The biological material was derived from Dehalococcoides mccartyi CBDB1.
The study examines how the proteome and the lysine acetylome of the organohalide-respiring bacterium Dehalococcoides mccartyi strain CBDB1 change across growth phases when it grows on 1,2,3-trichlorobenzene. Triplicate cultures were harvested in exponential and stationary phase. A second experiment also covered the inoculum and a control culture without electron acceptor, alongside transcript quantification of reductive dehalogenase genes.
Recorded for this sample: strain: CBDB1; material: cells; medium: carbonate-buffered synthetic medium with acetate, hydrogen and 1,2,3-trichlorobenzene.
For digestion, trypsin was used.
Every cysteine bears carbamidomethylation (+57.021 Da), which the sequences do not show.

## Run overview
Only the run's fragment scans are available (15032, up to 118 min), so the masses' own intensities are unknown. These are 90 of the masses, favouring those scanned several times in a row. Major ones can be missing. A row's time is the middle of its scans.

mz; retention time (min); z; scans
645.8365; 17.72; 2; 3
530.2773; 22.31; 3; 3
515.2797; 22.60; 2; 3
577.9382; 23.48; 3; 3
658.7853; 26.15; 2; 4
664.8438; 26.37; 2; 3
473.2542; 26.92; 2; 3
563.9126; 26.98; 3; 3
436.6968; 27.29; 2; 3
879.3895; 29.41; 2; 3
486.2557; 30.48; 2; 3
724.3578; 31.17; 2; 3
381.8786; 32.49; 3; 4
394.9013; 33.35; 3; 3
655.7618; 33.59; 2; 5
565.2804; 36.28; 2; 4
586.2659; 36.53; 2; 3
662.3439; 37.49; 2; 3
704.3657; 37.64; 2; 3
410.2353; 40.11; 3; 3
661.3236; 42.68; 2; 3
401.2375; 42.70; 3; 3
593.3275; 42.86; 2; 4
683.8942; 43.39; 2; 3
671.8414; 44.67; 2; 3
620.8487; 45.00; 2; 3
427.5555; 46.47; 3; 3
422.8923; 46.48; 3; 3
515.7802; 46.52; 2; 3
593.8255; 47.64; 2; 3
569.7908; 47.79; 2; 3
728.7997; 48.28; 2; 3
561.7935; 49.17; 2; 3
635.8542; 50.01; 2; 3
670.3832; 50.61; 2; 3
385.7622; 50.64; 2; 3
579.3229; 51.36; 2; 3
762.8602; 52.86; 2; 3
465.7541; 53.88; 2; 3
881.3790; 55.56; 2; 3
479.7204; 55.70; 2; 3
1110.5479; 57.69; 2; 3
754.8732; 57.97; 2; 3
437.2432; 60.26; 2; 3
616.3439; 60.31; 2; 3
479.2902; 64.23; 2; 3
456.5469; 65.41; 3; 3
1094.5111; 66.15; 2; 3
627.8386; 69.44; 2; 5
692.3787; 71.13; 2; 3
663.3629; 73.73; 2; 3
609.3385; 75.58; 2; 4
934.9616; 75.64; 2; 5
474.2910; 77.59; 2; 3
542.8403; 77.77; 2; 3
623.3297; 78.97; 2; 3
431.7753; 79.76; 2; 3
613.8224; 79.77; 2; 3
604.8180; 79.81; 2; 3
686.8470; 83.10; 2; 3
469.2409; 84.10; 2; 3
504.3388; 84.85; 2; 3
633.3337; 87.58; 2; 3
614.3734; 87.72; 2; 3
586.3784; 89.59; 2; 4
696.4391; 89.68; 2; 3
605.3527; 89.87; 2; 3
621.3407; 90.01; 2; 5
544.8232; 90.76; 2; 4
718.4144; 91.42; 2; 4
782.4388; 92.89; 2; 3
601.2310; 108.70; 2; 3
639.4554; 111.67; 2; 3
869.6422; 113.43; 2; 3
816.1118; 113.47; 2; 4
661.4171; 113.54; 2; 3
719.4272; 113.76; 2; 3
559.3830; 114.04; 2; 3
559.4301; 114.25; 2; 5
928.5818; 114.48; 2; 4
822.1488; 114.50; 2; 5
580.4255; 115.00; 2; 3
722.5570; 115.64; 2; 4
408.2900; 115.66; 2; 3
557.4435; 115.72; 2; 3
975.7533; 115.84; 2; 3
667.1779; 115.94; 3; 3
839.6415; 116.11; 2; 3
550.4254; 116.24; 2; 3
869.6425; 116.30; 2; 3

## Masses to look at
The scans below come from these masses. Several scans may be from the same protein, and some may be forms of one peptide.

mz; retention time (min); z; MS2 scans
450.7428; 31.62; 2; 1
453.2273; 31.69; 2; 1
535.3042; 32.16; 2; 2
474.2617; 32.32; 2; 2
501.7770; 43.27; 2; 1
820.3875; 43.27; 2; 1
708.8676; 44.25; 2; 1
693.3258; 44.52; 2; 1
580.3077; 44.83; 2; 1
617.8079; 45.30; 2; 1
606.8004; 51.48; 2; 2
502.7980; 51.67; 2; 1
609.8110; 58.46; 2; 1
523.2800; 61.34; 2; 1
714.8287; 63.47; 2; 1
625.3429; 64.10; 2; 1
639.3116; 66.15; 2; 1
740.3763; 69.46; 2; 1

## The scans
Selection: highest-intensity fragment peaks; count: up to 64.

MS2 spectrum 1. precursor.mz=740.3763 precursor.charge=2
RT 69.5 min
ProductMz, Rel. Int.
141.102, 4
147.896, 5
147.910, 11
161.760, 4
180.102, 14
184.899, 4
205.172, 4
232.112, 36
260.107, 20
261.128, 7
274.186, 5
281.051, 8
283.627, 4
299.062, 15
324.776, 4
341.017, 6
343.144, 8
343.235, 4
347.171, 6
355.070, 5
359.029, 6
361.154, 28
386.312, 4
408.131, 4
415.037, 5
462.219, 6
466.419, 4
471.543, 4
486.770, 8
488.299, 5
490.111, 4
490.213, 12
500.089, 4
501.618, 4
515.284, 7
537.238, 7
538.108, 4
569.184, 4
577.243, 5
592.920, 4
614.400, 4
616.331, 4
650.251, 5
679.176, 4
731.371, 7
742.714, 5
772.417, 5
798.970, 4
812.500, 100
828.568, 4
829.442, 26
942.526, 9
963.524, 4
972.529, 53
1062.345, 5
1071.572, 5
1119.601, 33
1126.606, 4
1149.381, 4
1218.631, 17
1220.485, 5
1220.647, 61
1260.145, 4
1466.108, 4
First choice: CVTFCPTGALVVR (99%)
Peak identities:
  274.186 y2+
  614.400 y6+
  812.500 y8+
  972.529 y9+
  486.770 y9++
  1119.601 y10+
  1220.647 y11+
  260.107 b2+
  361.154 b3+
  343.144 b3-H2O+
  490.213 b4-H2O+
  232.112 a2+
  731.371 p-H2O++
Apparently also in the isolation window: IM[Oxidation]FEIGGVTPEAAK, 2+, precursor 739.88. Ions: b2+ 261.128, y5+ 515.284, b4+ 537.238, y6+ 616.331, y8+ 772.417, y9+ 829.442, y10+ 942.526, y11+ 1071.572, y12+ 1218.631

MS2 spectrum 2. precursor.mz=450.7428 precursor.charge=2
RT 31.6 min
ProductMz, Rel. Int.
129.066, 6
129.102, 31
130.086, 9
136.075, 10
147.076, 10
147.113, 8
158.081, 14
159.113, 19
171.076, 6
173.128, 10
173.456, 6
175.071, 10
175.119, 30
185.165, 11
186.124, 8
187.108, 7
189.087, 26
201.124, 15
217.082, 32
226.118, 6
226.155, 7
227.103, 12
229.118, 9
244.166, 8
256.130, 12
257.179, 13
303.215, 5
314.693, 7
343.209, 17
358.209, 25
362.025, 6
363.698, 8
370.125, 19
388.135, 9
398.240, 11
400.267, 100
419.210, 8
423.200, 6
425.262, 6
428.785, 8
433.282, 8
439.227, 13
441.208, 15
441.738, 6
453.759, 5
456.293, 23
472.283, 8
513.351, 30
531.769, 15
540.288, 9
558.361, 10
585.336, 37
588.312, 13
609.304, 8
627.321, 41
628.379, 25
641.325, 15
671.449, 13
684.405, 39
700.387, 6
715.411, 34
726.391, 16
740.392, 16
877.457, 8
First choice: SEVELPAR (90%)
Peak identities:
  175.119 y1+
  343.209 y3+
  456.293 y4+
  585.336 y5+
  684.405 y6+
  217.082 b2+
  189.087 a2+
  441.738 p-H2O++

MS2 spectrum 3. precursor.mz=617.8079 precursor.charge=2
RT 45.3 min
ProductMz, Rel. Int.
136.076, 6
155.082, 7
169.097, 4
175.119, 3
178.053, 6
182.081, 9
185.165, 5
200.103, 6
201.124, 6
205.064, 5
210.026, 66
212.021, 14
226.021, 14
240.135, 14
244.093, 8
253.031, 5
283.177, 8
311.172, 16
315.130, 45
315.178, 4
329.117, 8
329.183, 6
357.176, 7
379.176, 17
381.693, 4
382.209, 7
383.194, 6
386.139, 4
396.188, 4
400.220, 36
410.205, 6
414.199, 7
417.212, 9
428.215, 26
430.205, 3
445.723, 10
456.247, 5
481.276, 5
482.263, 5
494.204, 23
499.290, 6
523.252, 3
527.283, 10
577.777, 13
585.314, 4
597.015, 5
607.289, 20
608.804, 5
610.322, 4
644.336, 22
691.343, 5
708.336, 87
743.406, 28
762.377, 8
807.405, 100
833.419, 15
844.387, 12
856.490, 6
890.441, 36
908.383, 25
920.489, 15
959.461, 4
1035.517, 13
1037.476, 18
First choice: AGADIVTIDGM[Oxidation]R (99%)
Peak identities:
  175.119 y1+
  379.176 y3+
  494.204 y4+
  607.289 y5+
  708.336 y6+
  807.405 y7+
  920.489 y8+
  1035.517 y9+
  200.103 b3+
  315.130 b4+
  428.215 b5+
  527.283 b6+
  315.178 y3-CH4SO+
  430.205 y4-CH4SO+
  644.336 y6-CH4SO+
  743.406 y7-CH4SO+
  856.490 y8-CH4SO+
  410.205 b5-H2O+
  610.322 b7-H2O+
  400.220 a5+
  499.290 a6+
  608.804 p-H2O++
  201.124 int(VT)
  205.064 int(GM[Oxidation])
  244.093 int(GAD)
  357.176 int(GADI)

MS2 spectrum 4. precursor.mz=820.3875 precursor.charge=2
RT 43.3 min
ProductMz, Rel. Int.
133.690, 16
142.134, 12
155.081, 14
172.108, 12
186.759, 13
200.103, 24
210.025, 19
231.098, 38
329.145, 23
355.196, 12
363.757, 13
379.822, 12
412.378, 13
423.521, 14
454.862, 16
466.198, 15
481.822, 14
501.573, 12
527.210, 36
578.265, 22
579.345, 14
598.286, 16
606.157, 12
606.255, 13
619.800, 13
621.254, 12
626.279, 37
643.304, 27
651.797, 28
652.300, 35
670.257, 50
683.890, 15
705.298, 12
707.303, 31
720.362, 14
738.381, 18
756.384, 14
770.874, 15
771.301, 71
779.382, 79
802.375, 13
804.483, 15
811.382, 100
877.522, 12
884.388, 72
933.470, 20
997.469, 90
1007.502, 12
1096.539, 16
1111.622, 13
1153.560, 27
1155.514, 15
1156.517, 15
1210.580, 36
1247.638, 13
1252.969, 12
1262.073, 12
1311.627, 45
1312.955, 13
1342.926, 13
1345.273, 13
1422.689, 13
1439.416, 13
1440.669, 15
First choice: QAETGGVLLTGM[Oxidation]GM[Oxidation]DK (99%)
Peak identities:
  466.198 y4+
  670.257 y6+
  771.301 y7+
  884.388 y8+
  997.469 y9+
  1096.539 y10+
  1153.560 y11+
  1210.580 y12+
  1311.627 y13+
  1440.669 y14+
  200.103 b2+
  329.145 b3+
  643.304 b7+
  756.384 b8+
  606.255 y6-CH4SO+
  707.303 y7-CH4SO+
  933.470 y9-CH4SO+
  527.210 b6-NH3+
  626.279 b7-NH3+
  738.381 b8-H2O+
  172.108 a2+
  811.382 p-H2O++
  231.098 int(ET)

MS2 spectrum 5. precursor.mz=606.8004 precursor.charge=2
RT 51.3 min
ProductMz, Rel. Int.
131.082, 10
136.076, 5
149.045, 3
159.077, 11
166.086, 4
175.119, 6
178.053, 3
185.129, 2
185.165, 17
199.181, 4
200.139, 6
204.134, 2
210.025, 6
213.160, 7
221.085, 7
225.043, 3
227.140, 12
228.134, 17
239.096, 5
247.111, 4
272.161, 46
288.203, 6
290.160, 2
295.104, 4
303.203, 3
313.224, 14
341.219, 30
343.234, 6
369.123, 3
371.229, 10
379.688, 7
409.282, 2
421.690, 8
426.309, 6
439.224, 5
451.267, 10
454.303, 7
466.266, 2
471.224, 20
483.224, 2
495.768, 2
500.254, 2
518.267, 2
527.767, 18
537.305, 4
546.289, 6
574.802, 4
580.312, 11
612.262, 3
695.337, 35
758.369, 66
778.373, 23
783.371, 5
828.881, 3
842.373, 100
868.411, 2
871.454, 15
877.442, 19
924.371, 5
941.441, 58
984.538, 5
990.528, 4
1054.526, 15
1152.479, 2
First choice: SALVM[Oxidation]DEYLR (99%)
Peak identities:
  175.119 y1+
  288.203 y2+
  451.267 y3+
  580.312 y4+
  695.337 y5+
  842.373 y6+
  421.690 y6++
  941.441 y7+
  471.224 y7++
  1054.526 y8+
  527.767 y8++
  159.077 b2+
  272.161 b3+
  371.229 b4+
  518.267 b5+
  778.373 y6-CH4SO+
  877.442 y7-CH4SO+
  439.224 y7-CH4SO++
  990.528 y8-CH4SO+
  495.768 y8-CH4SO++
  500.254 b5-H2O+
  131.082 a2+
  343.234 a4+
  574.802 p-CH4SO++
  185.129 int(AL)
  185.165 int(LV-CO)
  213.160 int(LV)
  247.111 int(VM[Oxidation])
  136.076 imm(Y)
Apparently also in the isolation window: GGIIIPDAAQEK, 2+, precursor 606.34. Ions: b3+ 228.134, b4+ 341.219, b5+ 454.303, y5+ 546.289, y7+ 758.369, y8+ 871.454, y9+ 984.538

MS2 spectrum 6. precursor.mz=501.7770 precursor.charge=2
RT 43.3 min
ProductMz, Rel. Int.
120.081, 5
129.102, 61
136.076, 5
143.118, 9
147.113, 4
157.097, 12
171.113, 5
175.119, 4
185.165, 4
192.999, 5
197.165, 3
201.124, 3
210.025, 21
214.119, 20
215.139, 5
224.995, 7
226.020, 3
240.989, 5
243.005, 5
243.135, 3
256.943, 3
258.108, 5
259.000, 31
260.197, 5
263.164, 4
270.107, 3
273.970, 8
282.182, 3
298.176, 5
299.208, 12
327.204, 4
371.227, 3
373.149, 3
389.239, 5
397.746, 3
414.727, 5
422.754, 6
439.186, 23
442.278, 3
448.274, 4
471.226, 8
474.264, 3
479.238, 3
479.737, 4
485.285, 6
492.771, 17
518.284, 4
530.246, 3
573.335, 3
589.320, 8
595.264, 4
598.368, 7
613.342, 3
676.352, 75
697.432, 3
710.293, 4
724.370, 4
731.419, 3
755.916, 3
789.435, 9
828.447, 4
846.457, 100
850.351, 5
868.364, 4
First choice: GVGLSAEELK (99%)
Peak identities:
  147.113 y1+
  260.197 y2+
  389.239 y3+
  518.284 y4+
  589.320 y5+
  676.352 y6+
  789.435 y7+
  846.457 y8+
  157.097 b2+
  214.119 b3+
  327.204 b4+
  371.227 y3-H2O+
  828.447 y8-H2O+
  414.727 y8-H2O++
  129.102 a2+
  299.208 a4+
  492.771 p-H2O++
  143.118 int(GL-CO)
  171.113 int(GL)
  201.124 int(LS)
  215.139 int(EL-CO)
  243.135 int(EL)

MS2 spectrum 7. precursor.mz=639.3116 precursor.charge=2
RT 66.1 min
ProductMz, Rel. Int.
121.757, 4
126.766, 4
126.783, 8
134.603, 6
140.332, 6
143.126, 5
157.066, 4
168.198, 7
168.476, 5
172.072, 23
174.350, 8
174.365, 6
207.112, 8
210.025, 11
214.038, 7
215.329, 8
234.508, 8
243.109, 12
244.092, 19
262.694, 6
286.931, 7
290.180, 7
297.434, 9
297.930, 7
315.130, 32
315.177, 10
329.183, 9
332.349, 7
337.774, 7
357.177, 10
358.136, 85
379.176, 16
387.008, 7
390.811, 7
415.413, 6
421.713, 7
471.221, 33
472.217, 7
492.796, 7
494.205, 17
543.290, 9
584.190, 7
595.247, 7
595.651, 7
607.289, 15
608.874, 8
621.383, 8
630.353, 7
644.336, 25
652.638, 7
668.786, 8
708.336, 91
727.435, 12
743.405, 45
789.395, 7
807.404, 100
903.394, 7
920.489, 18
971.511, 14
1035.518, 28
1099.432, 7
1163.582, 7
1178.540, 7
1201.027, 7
Relative to scan 3, this peptide measures about 43.01 Da heavier. The peaks in common include scan 3's y3+, y4+, y5+, y6+, y7+, y8+ and y9+. Shifted by that mass: that scan's b3+ to 243.109, b4+ to 358.136, b5+ to 471.221.
First choice: [Carbamyl]-AGADIVTIDGM[Oxidation]R (90%)
Peak identities:
  379.176 y3+
  494.205 y4+
  607.289 y5+
  708.336 y6+
  807.404 y7+
  920.489 y8+
  1035.518 y9+
  1163.582 y11+
  172.072 b2+
  243.109 b3+
  358.136 b4+
  471.221 b5+
  315.177 y3-CH4SO+
  543.290 y5-CH4SO+
  644.336 y6-CH4SO+
  743.405 y7-CH4SO+
  789.395 y7-H2O+
  971.511 y9-CH4SO+
  244.092 int(GAD)
  357.177 int(GADI)

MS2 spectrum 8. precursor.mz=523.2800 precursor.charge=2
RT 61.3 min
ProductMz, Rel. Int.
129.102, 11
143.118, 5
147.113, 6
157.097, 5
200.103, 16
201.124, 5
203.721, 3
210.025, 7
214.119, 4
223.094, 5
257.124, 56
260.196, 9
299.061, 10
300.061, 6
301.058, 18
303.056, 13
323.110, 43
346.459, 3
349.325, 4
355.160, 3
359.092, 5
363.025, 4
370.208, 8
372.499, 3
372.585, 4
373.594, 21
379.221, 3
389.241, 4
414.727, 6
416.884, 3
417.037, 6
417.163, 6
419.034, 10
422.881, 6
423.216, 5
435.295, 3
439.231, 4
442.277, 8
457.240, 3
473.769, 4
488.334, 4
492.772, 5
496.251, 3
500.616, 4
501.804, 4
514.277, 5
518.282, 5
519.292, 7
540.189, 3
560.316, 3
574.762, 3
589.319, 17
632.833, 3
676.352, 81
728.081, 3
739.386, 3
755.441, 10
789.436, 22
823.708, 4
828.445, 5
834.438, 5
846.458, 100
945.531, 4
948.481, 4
Relative to scan 6, this peptide measures about 43.01 Da heavier. Recurring here: scan 6's y1+, y2+, y3+, y4+, y5+, y6+, y7+ and y8+. Moved by the same mass: that scan's b2+ to 200.103, b3+ to 257.124, b4+ to 370.208.
First choice: [Carbamyl]-GVGLSAEELK (85%)
Peak identities:
  147.113 y1+
  260.196 y2+
  389.241 y3+
  518.282 y4+
  589.319 y5+
  676.352 y6+
  789.436 y7+
  846.458 y8+
  945.531 y9+
  200.103 b2+
  257.124 b3+
  370.208 b4+
  457.240 b5+
  129.102 y1-H2O+
  828.445 y8-H2O+
  414.727 y8-H2O++
  439.231 b5-H2O+
  514.277 p-H2O++
  157.097 int(VG)
  201.124 int(LS)
  417.163 int(SAEE)

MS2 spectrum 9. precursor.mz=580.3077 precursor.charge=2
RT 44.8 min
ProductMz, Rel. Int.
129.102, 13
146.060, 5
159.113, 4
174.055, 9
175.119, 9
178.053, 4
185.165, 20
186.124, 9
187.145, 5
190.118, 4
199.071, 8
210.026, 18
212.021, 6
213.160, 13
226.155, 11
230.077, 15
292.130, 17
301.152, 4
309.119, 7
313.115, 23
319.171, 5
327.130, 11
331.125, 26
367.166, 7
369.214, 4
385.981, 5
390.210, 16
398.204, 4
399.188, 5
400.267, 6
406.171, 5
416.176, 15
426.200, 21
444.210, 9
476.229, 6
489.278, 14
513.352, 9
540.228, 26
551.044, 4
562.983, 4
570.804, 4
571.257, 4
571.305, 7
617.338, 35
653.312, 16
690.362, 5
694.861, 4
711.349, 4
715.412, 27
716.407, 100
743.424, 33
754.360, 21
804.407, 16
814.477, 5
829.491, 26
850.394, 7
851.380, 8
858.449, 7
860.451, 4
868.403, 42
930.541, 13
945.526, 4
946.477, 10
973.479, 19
First choice: DNTIVQVASGR (99%)
Peak identities:
  175.119 y1+
  319.171 y3+
  390.210 y4+
  489.278 y5+
  617.338 y6+
  716.407 y7+
  829.491 y8+
  930.541 y9+
  230.077 b2+
  331.125 b3+
  444.210 b4+
  313.115 b3-H2O+
  426.200 b4-H2O+
  571.305 p-H2O++

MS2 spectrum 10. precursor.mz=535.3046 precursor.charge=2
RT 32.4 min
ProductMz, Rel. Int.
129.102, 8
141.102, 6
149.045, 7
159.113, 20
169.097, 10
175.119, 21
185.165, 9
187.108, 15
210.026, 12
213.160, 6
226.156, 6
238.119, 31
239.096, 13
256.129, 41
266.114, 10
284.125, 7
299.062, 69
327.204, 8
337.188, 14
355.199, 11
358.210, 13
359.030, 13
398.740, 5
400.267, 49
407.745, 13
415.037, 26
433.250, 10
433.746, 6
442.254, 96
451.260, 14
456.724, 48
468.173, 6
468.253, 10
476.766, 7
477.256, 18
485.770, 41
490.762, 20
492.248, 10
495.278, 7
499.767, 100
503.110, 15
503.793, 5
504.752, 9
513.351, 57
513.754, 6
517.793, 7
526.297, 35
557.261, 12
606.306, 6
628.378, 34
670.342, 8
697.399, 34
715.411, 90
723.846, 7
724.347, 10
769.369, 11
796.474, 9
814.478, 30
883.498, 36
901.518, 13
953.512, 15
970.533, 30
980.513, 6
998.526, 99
First choice: no reliable match

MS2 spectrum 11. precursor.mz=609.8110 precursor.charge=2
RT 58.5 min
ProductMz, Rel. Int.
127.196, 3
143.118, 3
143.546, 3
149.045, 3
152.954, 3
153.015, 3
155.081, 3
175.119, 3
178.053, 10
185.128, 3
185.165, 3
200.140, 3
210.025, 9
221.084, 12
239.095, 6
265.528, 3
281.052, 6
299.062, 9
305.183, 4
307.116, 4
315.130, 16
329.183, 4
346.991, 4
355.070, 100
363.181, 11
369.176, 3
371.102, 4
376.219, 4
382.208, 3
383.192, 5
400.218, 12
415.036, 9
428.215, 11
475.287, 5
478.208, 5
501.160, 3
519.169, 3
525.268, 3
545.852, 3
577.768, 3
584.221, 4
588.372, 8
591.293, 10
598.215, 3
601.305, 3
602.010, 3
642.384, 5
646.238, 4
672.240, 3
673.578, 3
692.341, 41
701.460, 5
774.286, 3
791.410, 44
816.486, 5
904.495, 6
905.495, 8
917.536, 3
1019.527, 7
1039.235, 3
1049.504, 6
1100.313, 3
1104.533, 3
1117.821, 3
Relative to scan 3, this peptide measures about 15.99 Da lighter. Recurring here: scan 3's b4+, b5+ and y1+. Shifted by that mass: that scan's y3+ to 363.181, y4+ to 478.208, y5+ to 591.293, y6+ to 692.341, y7+ to 791.410.
First choice: AGADIVTIDGMR (99%)
Peak identities:
  175.119 y1+
  363.181 y3+
  478.208 y4+
  591.293 y5+
  692.341 y6+
  791.410 y7+
  904.495 y8+
  1019.527 y9+
  315.130 b4+
  428.215 b5+
  400.218 a5+
  601.305 p-NH3++

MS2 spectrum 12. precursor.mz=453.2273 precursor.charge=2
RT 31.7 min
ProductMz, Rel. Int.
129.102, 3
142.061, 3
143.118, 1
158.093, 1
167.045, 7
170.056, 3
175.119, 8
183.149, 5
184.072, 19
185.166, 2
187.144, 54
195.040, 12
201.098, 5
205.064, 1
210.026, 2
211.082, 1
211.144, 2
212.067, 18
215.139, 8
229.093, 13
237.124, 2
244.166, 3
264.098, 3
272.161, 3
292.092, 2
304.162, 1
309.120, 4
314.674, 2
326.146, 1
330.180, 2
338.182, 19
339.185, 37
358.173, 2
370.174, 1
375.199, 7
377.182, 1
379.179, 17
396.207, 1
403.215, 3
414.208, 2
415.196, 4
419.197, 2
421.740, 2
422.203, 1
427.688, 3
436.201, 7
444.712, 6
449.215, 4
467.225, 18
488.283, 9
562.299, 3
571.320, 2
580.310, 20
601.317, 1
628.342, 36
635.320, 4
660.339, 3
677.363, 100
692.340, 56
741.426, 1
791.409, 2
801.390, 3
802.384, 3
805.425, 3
First choice: NNPLEYR (99%)
Peak identities:
  175.119 y1+
  338.182 y2+
  467.225 y3+
  580.310 y4+
  677.363 y5+
  339.185 y5++
  791.409 y6+
  396.207 y6++
  229.093 b2+
  326.146 b3+
  158.093 y1-NH3+
  449.215 y3-H2O+
  562.299 y4-H2O+
  660.339 y5-NH3+
  330.180 y5-H2O++
  211.082 b2-H2O+
  212.067 b2-NH3+
  309.120 b3-NH3+
  422.203 b4-NH3+
  201.098 a2+
  444.712 p-NH3++
  183.149 int(PL-CO)
  211.144 int(PL)
Apparently also in the isolation window: TLGM[Oxidation]IAER, 2+, precursor 453.74. Ions: b2+ 215.139, b3+ 272.161, y2+ 304.162, y3+ 375.199, b4+ 419.197, y4+ 488.283, y5+ 635.320, y6+ 692.340, y7+ 805.425

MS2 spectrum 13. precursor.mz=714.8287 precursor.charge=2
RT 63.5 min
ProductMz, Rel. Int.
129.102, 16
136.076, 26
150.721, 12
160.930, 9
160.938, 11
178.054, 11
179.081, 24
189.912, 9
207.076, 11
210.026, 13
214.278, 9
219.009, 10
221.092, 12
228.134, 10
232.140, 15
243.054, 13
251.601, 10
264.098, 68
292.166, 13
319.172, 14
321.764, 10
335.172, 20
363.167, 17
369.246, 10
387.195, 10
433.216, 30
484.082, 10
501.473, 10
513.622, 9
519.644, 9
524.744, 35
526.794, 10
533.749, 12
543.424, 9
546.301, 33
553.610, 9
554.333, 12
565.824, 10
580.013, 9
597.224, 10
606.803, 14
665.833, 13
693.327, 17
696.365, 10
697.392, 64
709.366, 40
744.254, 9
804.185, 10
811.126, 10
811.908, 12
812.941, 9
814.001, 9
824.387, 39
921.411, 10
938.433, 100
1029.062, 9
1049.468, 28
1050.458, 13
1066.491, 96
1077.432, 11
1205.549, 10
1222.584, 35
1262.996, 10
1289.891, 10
First choice: [Carbamyl]-YGVQNDYLNSGR (85%)
Peak identities:
  232.140 y2+
  319.172 y3+
  433.216 y4+
  546.301 y5+
  709.366 y6+
  824.387 y7+
  938.433 y8+
  1066.491 y9+
  533.749 y9++
  1222.584 y11+
  207.076 b1+
  264.098 b2+
  363.167 b3+
  921.411 y8-NH3+
  1049.468 y9-NH3+
  524.744 y9-H2O++
  1205.549 y11-NH3+
  179.081 a1+
  335.172 a3+
  228.134 int(VQ)
  136.076 imm(Y)

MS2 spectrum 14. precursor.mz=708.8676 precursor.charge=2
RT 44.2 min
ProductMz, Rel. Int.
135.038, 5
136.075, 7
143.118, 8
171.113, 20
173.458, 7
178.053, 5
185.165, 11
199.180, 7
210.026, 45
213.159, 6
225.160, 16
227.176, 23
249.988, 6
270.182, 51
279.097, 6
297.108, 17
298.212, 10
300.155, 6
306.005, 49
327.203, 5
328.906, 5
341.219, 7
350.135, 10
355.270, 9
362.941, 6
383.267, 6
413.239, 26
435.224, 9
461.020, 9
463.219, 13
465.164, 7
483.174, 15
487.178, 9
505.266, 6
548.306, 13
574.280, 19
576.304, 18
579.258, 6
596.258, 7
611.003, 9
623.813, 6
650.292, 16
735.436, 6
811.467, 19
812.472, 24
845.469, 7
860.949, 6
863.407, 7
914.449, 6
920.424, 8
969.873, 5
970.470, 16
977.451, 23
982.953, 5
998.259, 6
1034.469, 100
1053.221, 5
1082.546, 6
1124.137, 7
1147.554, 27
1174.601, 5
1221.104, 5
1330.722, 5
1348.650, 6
First choice: VAVIGGGNVAM[Oxidation]DAAR (99%)
Peak identities:
  579.258 y5+
  650.292 y6+
  863.407 y8+
  920.424 y9+
  977.451 y10+
  1034.469 y11+
  1147.554 y12+
  574.280 y12++
  623.813 y13++
  171.113 b2+
  270.182 b3+
  383.267 b4+
  970.470 y11-CH4SO+
  143.118 a2+
  355.270 a4+
  327.203 int(VIGG)
  341.219 int(AVIG)

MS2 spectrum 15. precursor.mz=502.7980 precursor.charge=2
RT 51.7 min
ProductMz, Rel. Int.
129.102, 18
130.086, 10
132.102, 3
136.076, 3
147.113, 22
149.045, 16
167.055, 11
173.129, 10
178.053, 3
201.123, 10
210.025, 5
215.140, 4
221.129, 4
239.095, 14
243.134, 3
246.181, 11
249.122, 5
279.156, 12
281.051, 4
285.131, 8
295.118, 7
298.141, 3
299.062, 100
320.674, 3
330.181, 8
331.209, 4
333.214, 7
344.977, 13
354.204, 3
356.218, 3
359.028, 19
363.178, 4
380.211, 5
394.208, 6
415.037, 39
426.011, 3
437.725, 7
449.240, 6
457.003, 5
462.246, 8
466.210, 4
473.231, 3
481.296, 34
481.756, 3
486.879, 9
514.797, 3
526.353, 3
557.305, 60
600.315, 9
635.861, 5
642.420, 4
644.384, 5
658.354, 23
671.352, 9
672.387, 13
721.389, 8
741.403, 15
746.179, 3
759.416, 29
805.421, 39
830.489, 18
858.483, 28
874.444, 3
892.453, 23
First choice: [Carbamyl]-YRVPISVK (70%)
Peak identities:
  147.113 y1+
  246.181 y2+
  333.214 y3+
  642.420 y6+
  363.178 b2+
  462.246 b3+
  672.387 b5+
  759.416 b6+
  380.211 b6++
  858.483 b7+
  129.102 y1-H2O+
  130.086 y1-NH3+
  215.140 y4-NH3++
  741.403 b6-H2O+
  644.384 a5+
  830.489 a7+
  136.076 imm(Y)

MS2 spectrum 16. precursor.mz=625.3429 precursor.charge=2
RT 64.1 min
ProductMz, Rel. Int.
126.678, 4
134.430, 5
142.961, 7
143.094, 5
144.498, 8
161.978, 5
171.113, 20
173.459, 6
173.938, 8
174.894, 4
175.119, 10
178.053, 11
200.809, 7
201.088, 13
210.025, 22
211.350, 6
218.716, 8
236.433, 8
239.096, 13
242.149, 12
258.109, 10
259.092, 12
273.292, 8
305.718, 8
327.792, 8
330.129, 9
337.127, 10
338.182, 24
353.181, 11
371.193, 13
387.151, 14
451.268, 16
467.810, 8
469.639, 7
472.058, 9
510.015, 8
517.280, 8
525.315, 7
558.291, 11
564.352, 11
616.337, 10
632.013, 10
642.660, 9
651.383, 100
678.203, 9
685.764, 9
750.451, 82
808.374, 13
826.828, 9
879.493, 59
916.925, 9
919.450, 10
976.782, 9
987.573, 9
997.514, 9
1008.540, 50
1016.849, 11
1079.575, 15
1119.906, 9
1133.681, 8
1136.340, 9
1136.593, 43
First choice: LGAEEVSIIYR (99%)
Peak identities:
  175.119 y1+
  338.182 y2+
  451.268 y3+
  564.352 y4+
  651.383 y5+
  750.451 y6+
  879.493 y7+
  1008.540 y8+
  1079.575 y9+
  1136.593 y10+
  171.113 b2+
  242.149 b3+
  371.193 b4+
  353.181 b4-H2O+
  616.337 p-H2O++
  201.088 int(AE)
  258.109 int(GAE)
  259.092 int(EE)
  330.129 int(AEE)
  387.151 int(GAEE)

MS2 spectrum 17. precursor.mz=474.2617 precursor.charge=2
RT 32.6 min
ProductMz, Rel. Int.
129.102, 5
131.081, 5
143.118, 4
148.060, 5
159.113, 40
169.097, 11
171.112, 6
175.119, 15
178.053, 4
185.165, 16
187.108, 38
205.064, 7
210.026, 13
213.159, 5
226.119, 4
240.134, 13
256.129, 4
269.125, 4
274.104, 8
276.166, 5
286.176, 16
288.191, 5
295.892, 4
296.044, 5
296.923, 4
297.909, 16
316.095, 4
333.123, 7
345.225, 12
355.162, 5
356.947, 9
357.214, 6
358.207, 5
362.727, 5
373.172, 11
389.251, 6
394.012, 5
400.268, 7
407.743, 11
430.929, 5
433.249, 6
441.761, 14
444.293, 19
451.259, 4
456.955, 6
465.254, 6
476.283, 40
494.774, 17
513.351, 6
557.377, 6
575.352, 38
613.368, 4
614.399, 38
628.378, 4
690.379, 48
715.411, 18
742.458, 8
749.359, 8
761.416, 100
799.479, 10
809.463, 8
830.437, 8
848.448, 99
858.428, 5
First choice: VSADVSLTR (99%)
Peak identities:
  175.119 y1+
  276.166 y2+
  389.251 y3+
  476.283 y4+
  575.352 y5+
  690.379 y6+
  761.416 y7+
  848.448 y8+
  187.108 b2+
  373.172 b4+
  830.437 y8-H2O+
  169.097 b2-H2O+
  240.134 b3-H2O+
  355.162 b4-H2O+
  159.113 a2+
  465.254 p-H2O++
  274.104 int(SAD)

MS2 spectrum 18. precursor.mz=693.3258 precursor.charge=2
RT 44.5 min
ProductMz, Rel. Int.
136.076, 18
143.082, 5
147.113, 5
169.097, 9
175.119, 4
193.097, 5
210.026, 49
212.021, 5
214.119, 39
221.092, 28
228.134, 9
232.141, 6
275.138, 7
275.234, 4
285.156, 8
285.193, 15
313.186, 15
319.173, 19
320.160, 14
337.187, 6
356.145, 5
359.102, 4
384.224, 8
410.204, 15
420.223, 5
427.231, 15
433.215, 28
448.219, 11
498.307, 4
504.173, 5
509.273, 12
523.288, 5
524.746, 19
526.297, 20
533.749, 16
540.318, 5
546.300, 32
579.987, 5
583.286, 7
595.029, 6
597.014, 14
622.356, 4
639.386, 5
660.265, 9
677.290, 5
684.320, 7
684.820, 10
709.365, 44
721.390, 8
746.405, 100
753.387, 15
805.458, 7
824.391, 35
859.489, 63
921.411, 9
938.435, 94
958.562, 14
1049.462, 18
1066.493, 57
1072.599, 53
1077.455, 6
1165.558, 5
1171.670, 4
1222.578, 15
Compared with scan 13, the neutral mass is about 43.01 Da lighter. Recurring here: that scan's y4+, y5+, y6+, y7+, y8+, y9+, y9++ and y11+. Shifted by that mass: scan 13's b2+ to 221.092, b3+ to 320.160.
First choice: YGVQNDYLNSGR (99%)
Peak identities:
  175.119 y1+
  232.141 y2+
  319.173 y3+
  433.215 y4+
  546.300 y5+
  709.365 y6+
  824.391 y7+
  938.435 y8+
  1066.493 y9+
  533.749 y9++
  1165.558 y10+
  583.286 y10++
  1222.578 y11+
  221.092 b2+
  320.160 b3+
  448.219 b4+
  677.290 b6+
  921.411 y8-NH3+
  524.746 y9-H2O++
  660.265 b6-NH3+
  1049.462 b9-H2O+
  193.097 a2+
  420.223 a4+
  684.320 p-H2O++
  684.820 p-NH3++
  228.134 int(VQ)
  285.156 int(GVQ)
  136.076 imm(Y)
Apparently also in the isolation window: AAAVNVIPTTTGAAK, 2+, precursor 692.89. Ions: b2+ 143.082, y1+ 147.113, b3+ 214.119, b4+ 313.186, b5+ 427.231, b6+ 526.297, b7+ 639.386, y8+ 746.405, y9+ 859.489, y10+ 958.562, y11+ 1072.599, y12+ 1171.670

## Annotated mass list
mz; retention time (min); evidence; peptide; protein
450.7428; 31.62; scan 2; SEVELPAR; gltA
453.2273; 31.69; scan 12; NNPLEYR; gltB
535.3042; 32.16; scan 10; unlabelled; -
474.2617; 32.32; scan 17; VSADVSLTR; gltB
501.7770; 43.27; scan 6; GVGLSAEELK; gltB
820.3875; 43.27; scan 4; QAETGGVLLTGM[Oxidation]GM[Oxidation]DK; gltB
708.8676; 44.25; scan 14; VAVIGGGNVAM[Oxidation]DAAR; gltA
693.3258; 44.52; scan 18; YGVQNDYLNSGR; gltB
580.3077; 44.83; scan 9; DNTIVQVASGR; gltB
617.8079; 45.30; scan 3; AGADIVTIDGM[Oxidation]R; gltB
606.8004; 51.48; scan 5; SALVM[Oxidation]DEYLR; gltA
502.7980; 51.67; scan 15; [Carbamyl]-YRVPISVK (uncertain); gltB, if the peptide is right
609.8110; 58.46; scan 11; AGADIVTIDGMR; gltB
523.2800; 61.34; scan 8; [Carbamyl]-GVGLSAEELK; gltB
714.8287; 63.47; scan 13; [Carbamyl]-YGVQNDYLNSGR; gltB
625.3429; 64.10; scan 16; LGAEEVSIIYR; gltA
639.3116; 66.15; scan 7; [Carbamyl]-AGADIVTIDGM[Oxidation]R; gltB
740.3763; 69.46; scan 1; CVTFCPTGALVVR; a variant or close relative of gltB

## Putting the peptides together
- Scans 1, 3, 4, 6, 7, 8, 9, 11, 12, 13, 17 and 18: 8 peptides of Archaeal-type glutamate synthase [NADPH] (gltB, Q3Z7F6) or of its close relatives. Scan 15 may belong here too.
- Scans 2, 5, 14 and 16: 4 peptides of Glutamate synthase (NADPH), homotetrameric (gltA, A0A916KLI0). These scans cover residues 286-300, 305-315, 317-324 and 454-463 of its 465 residues.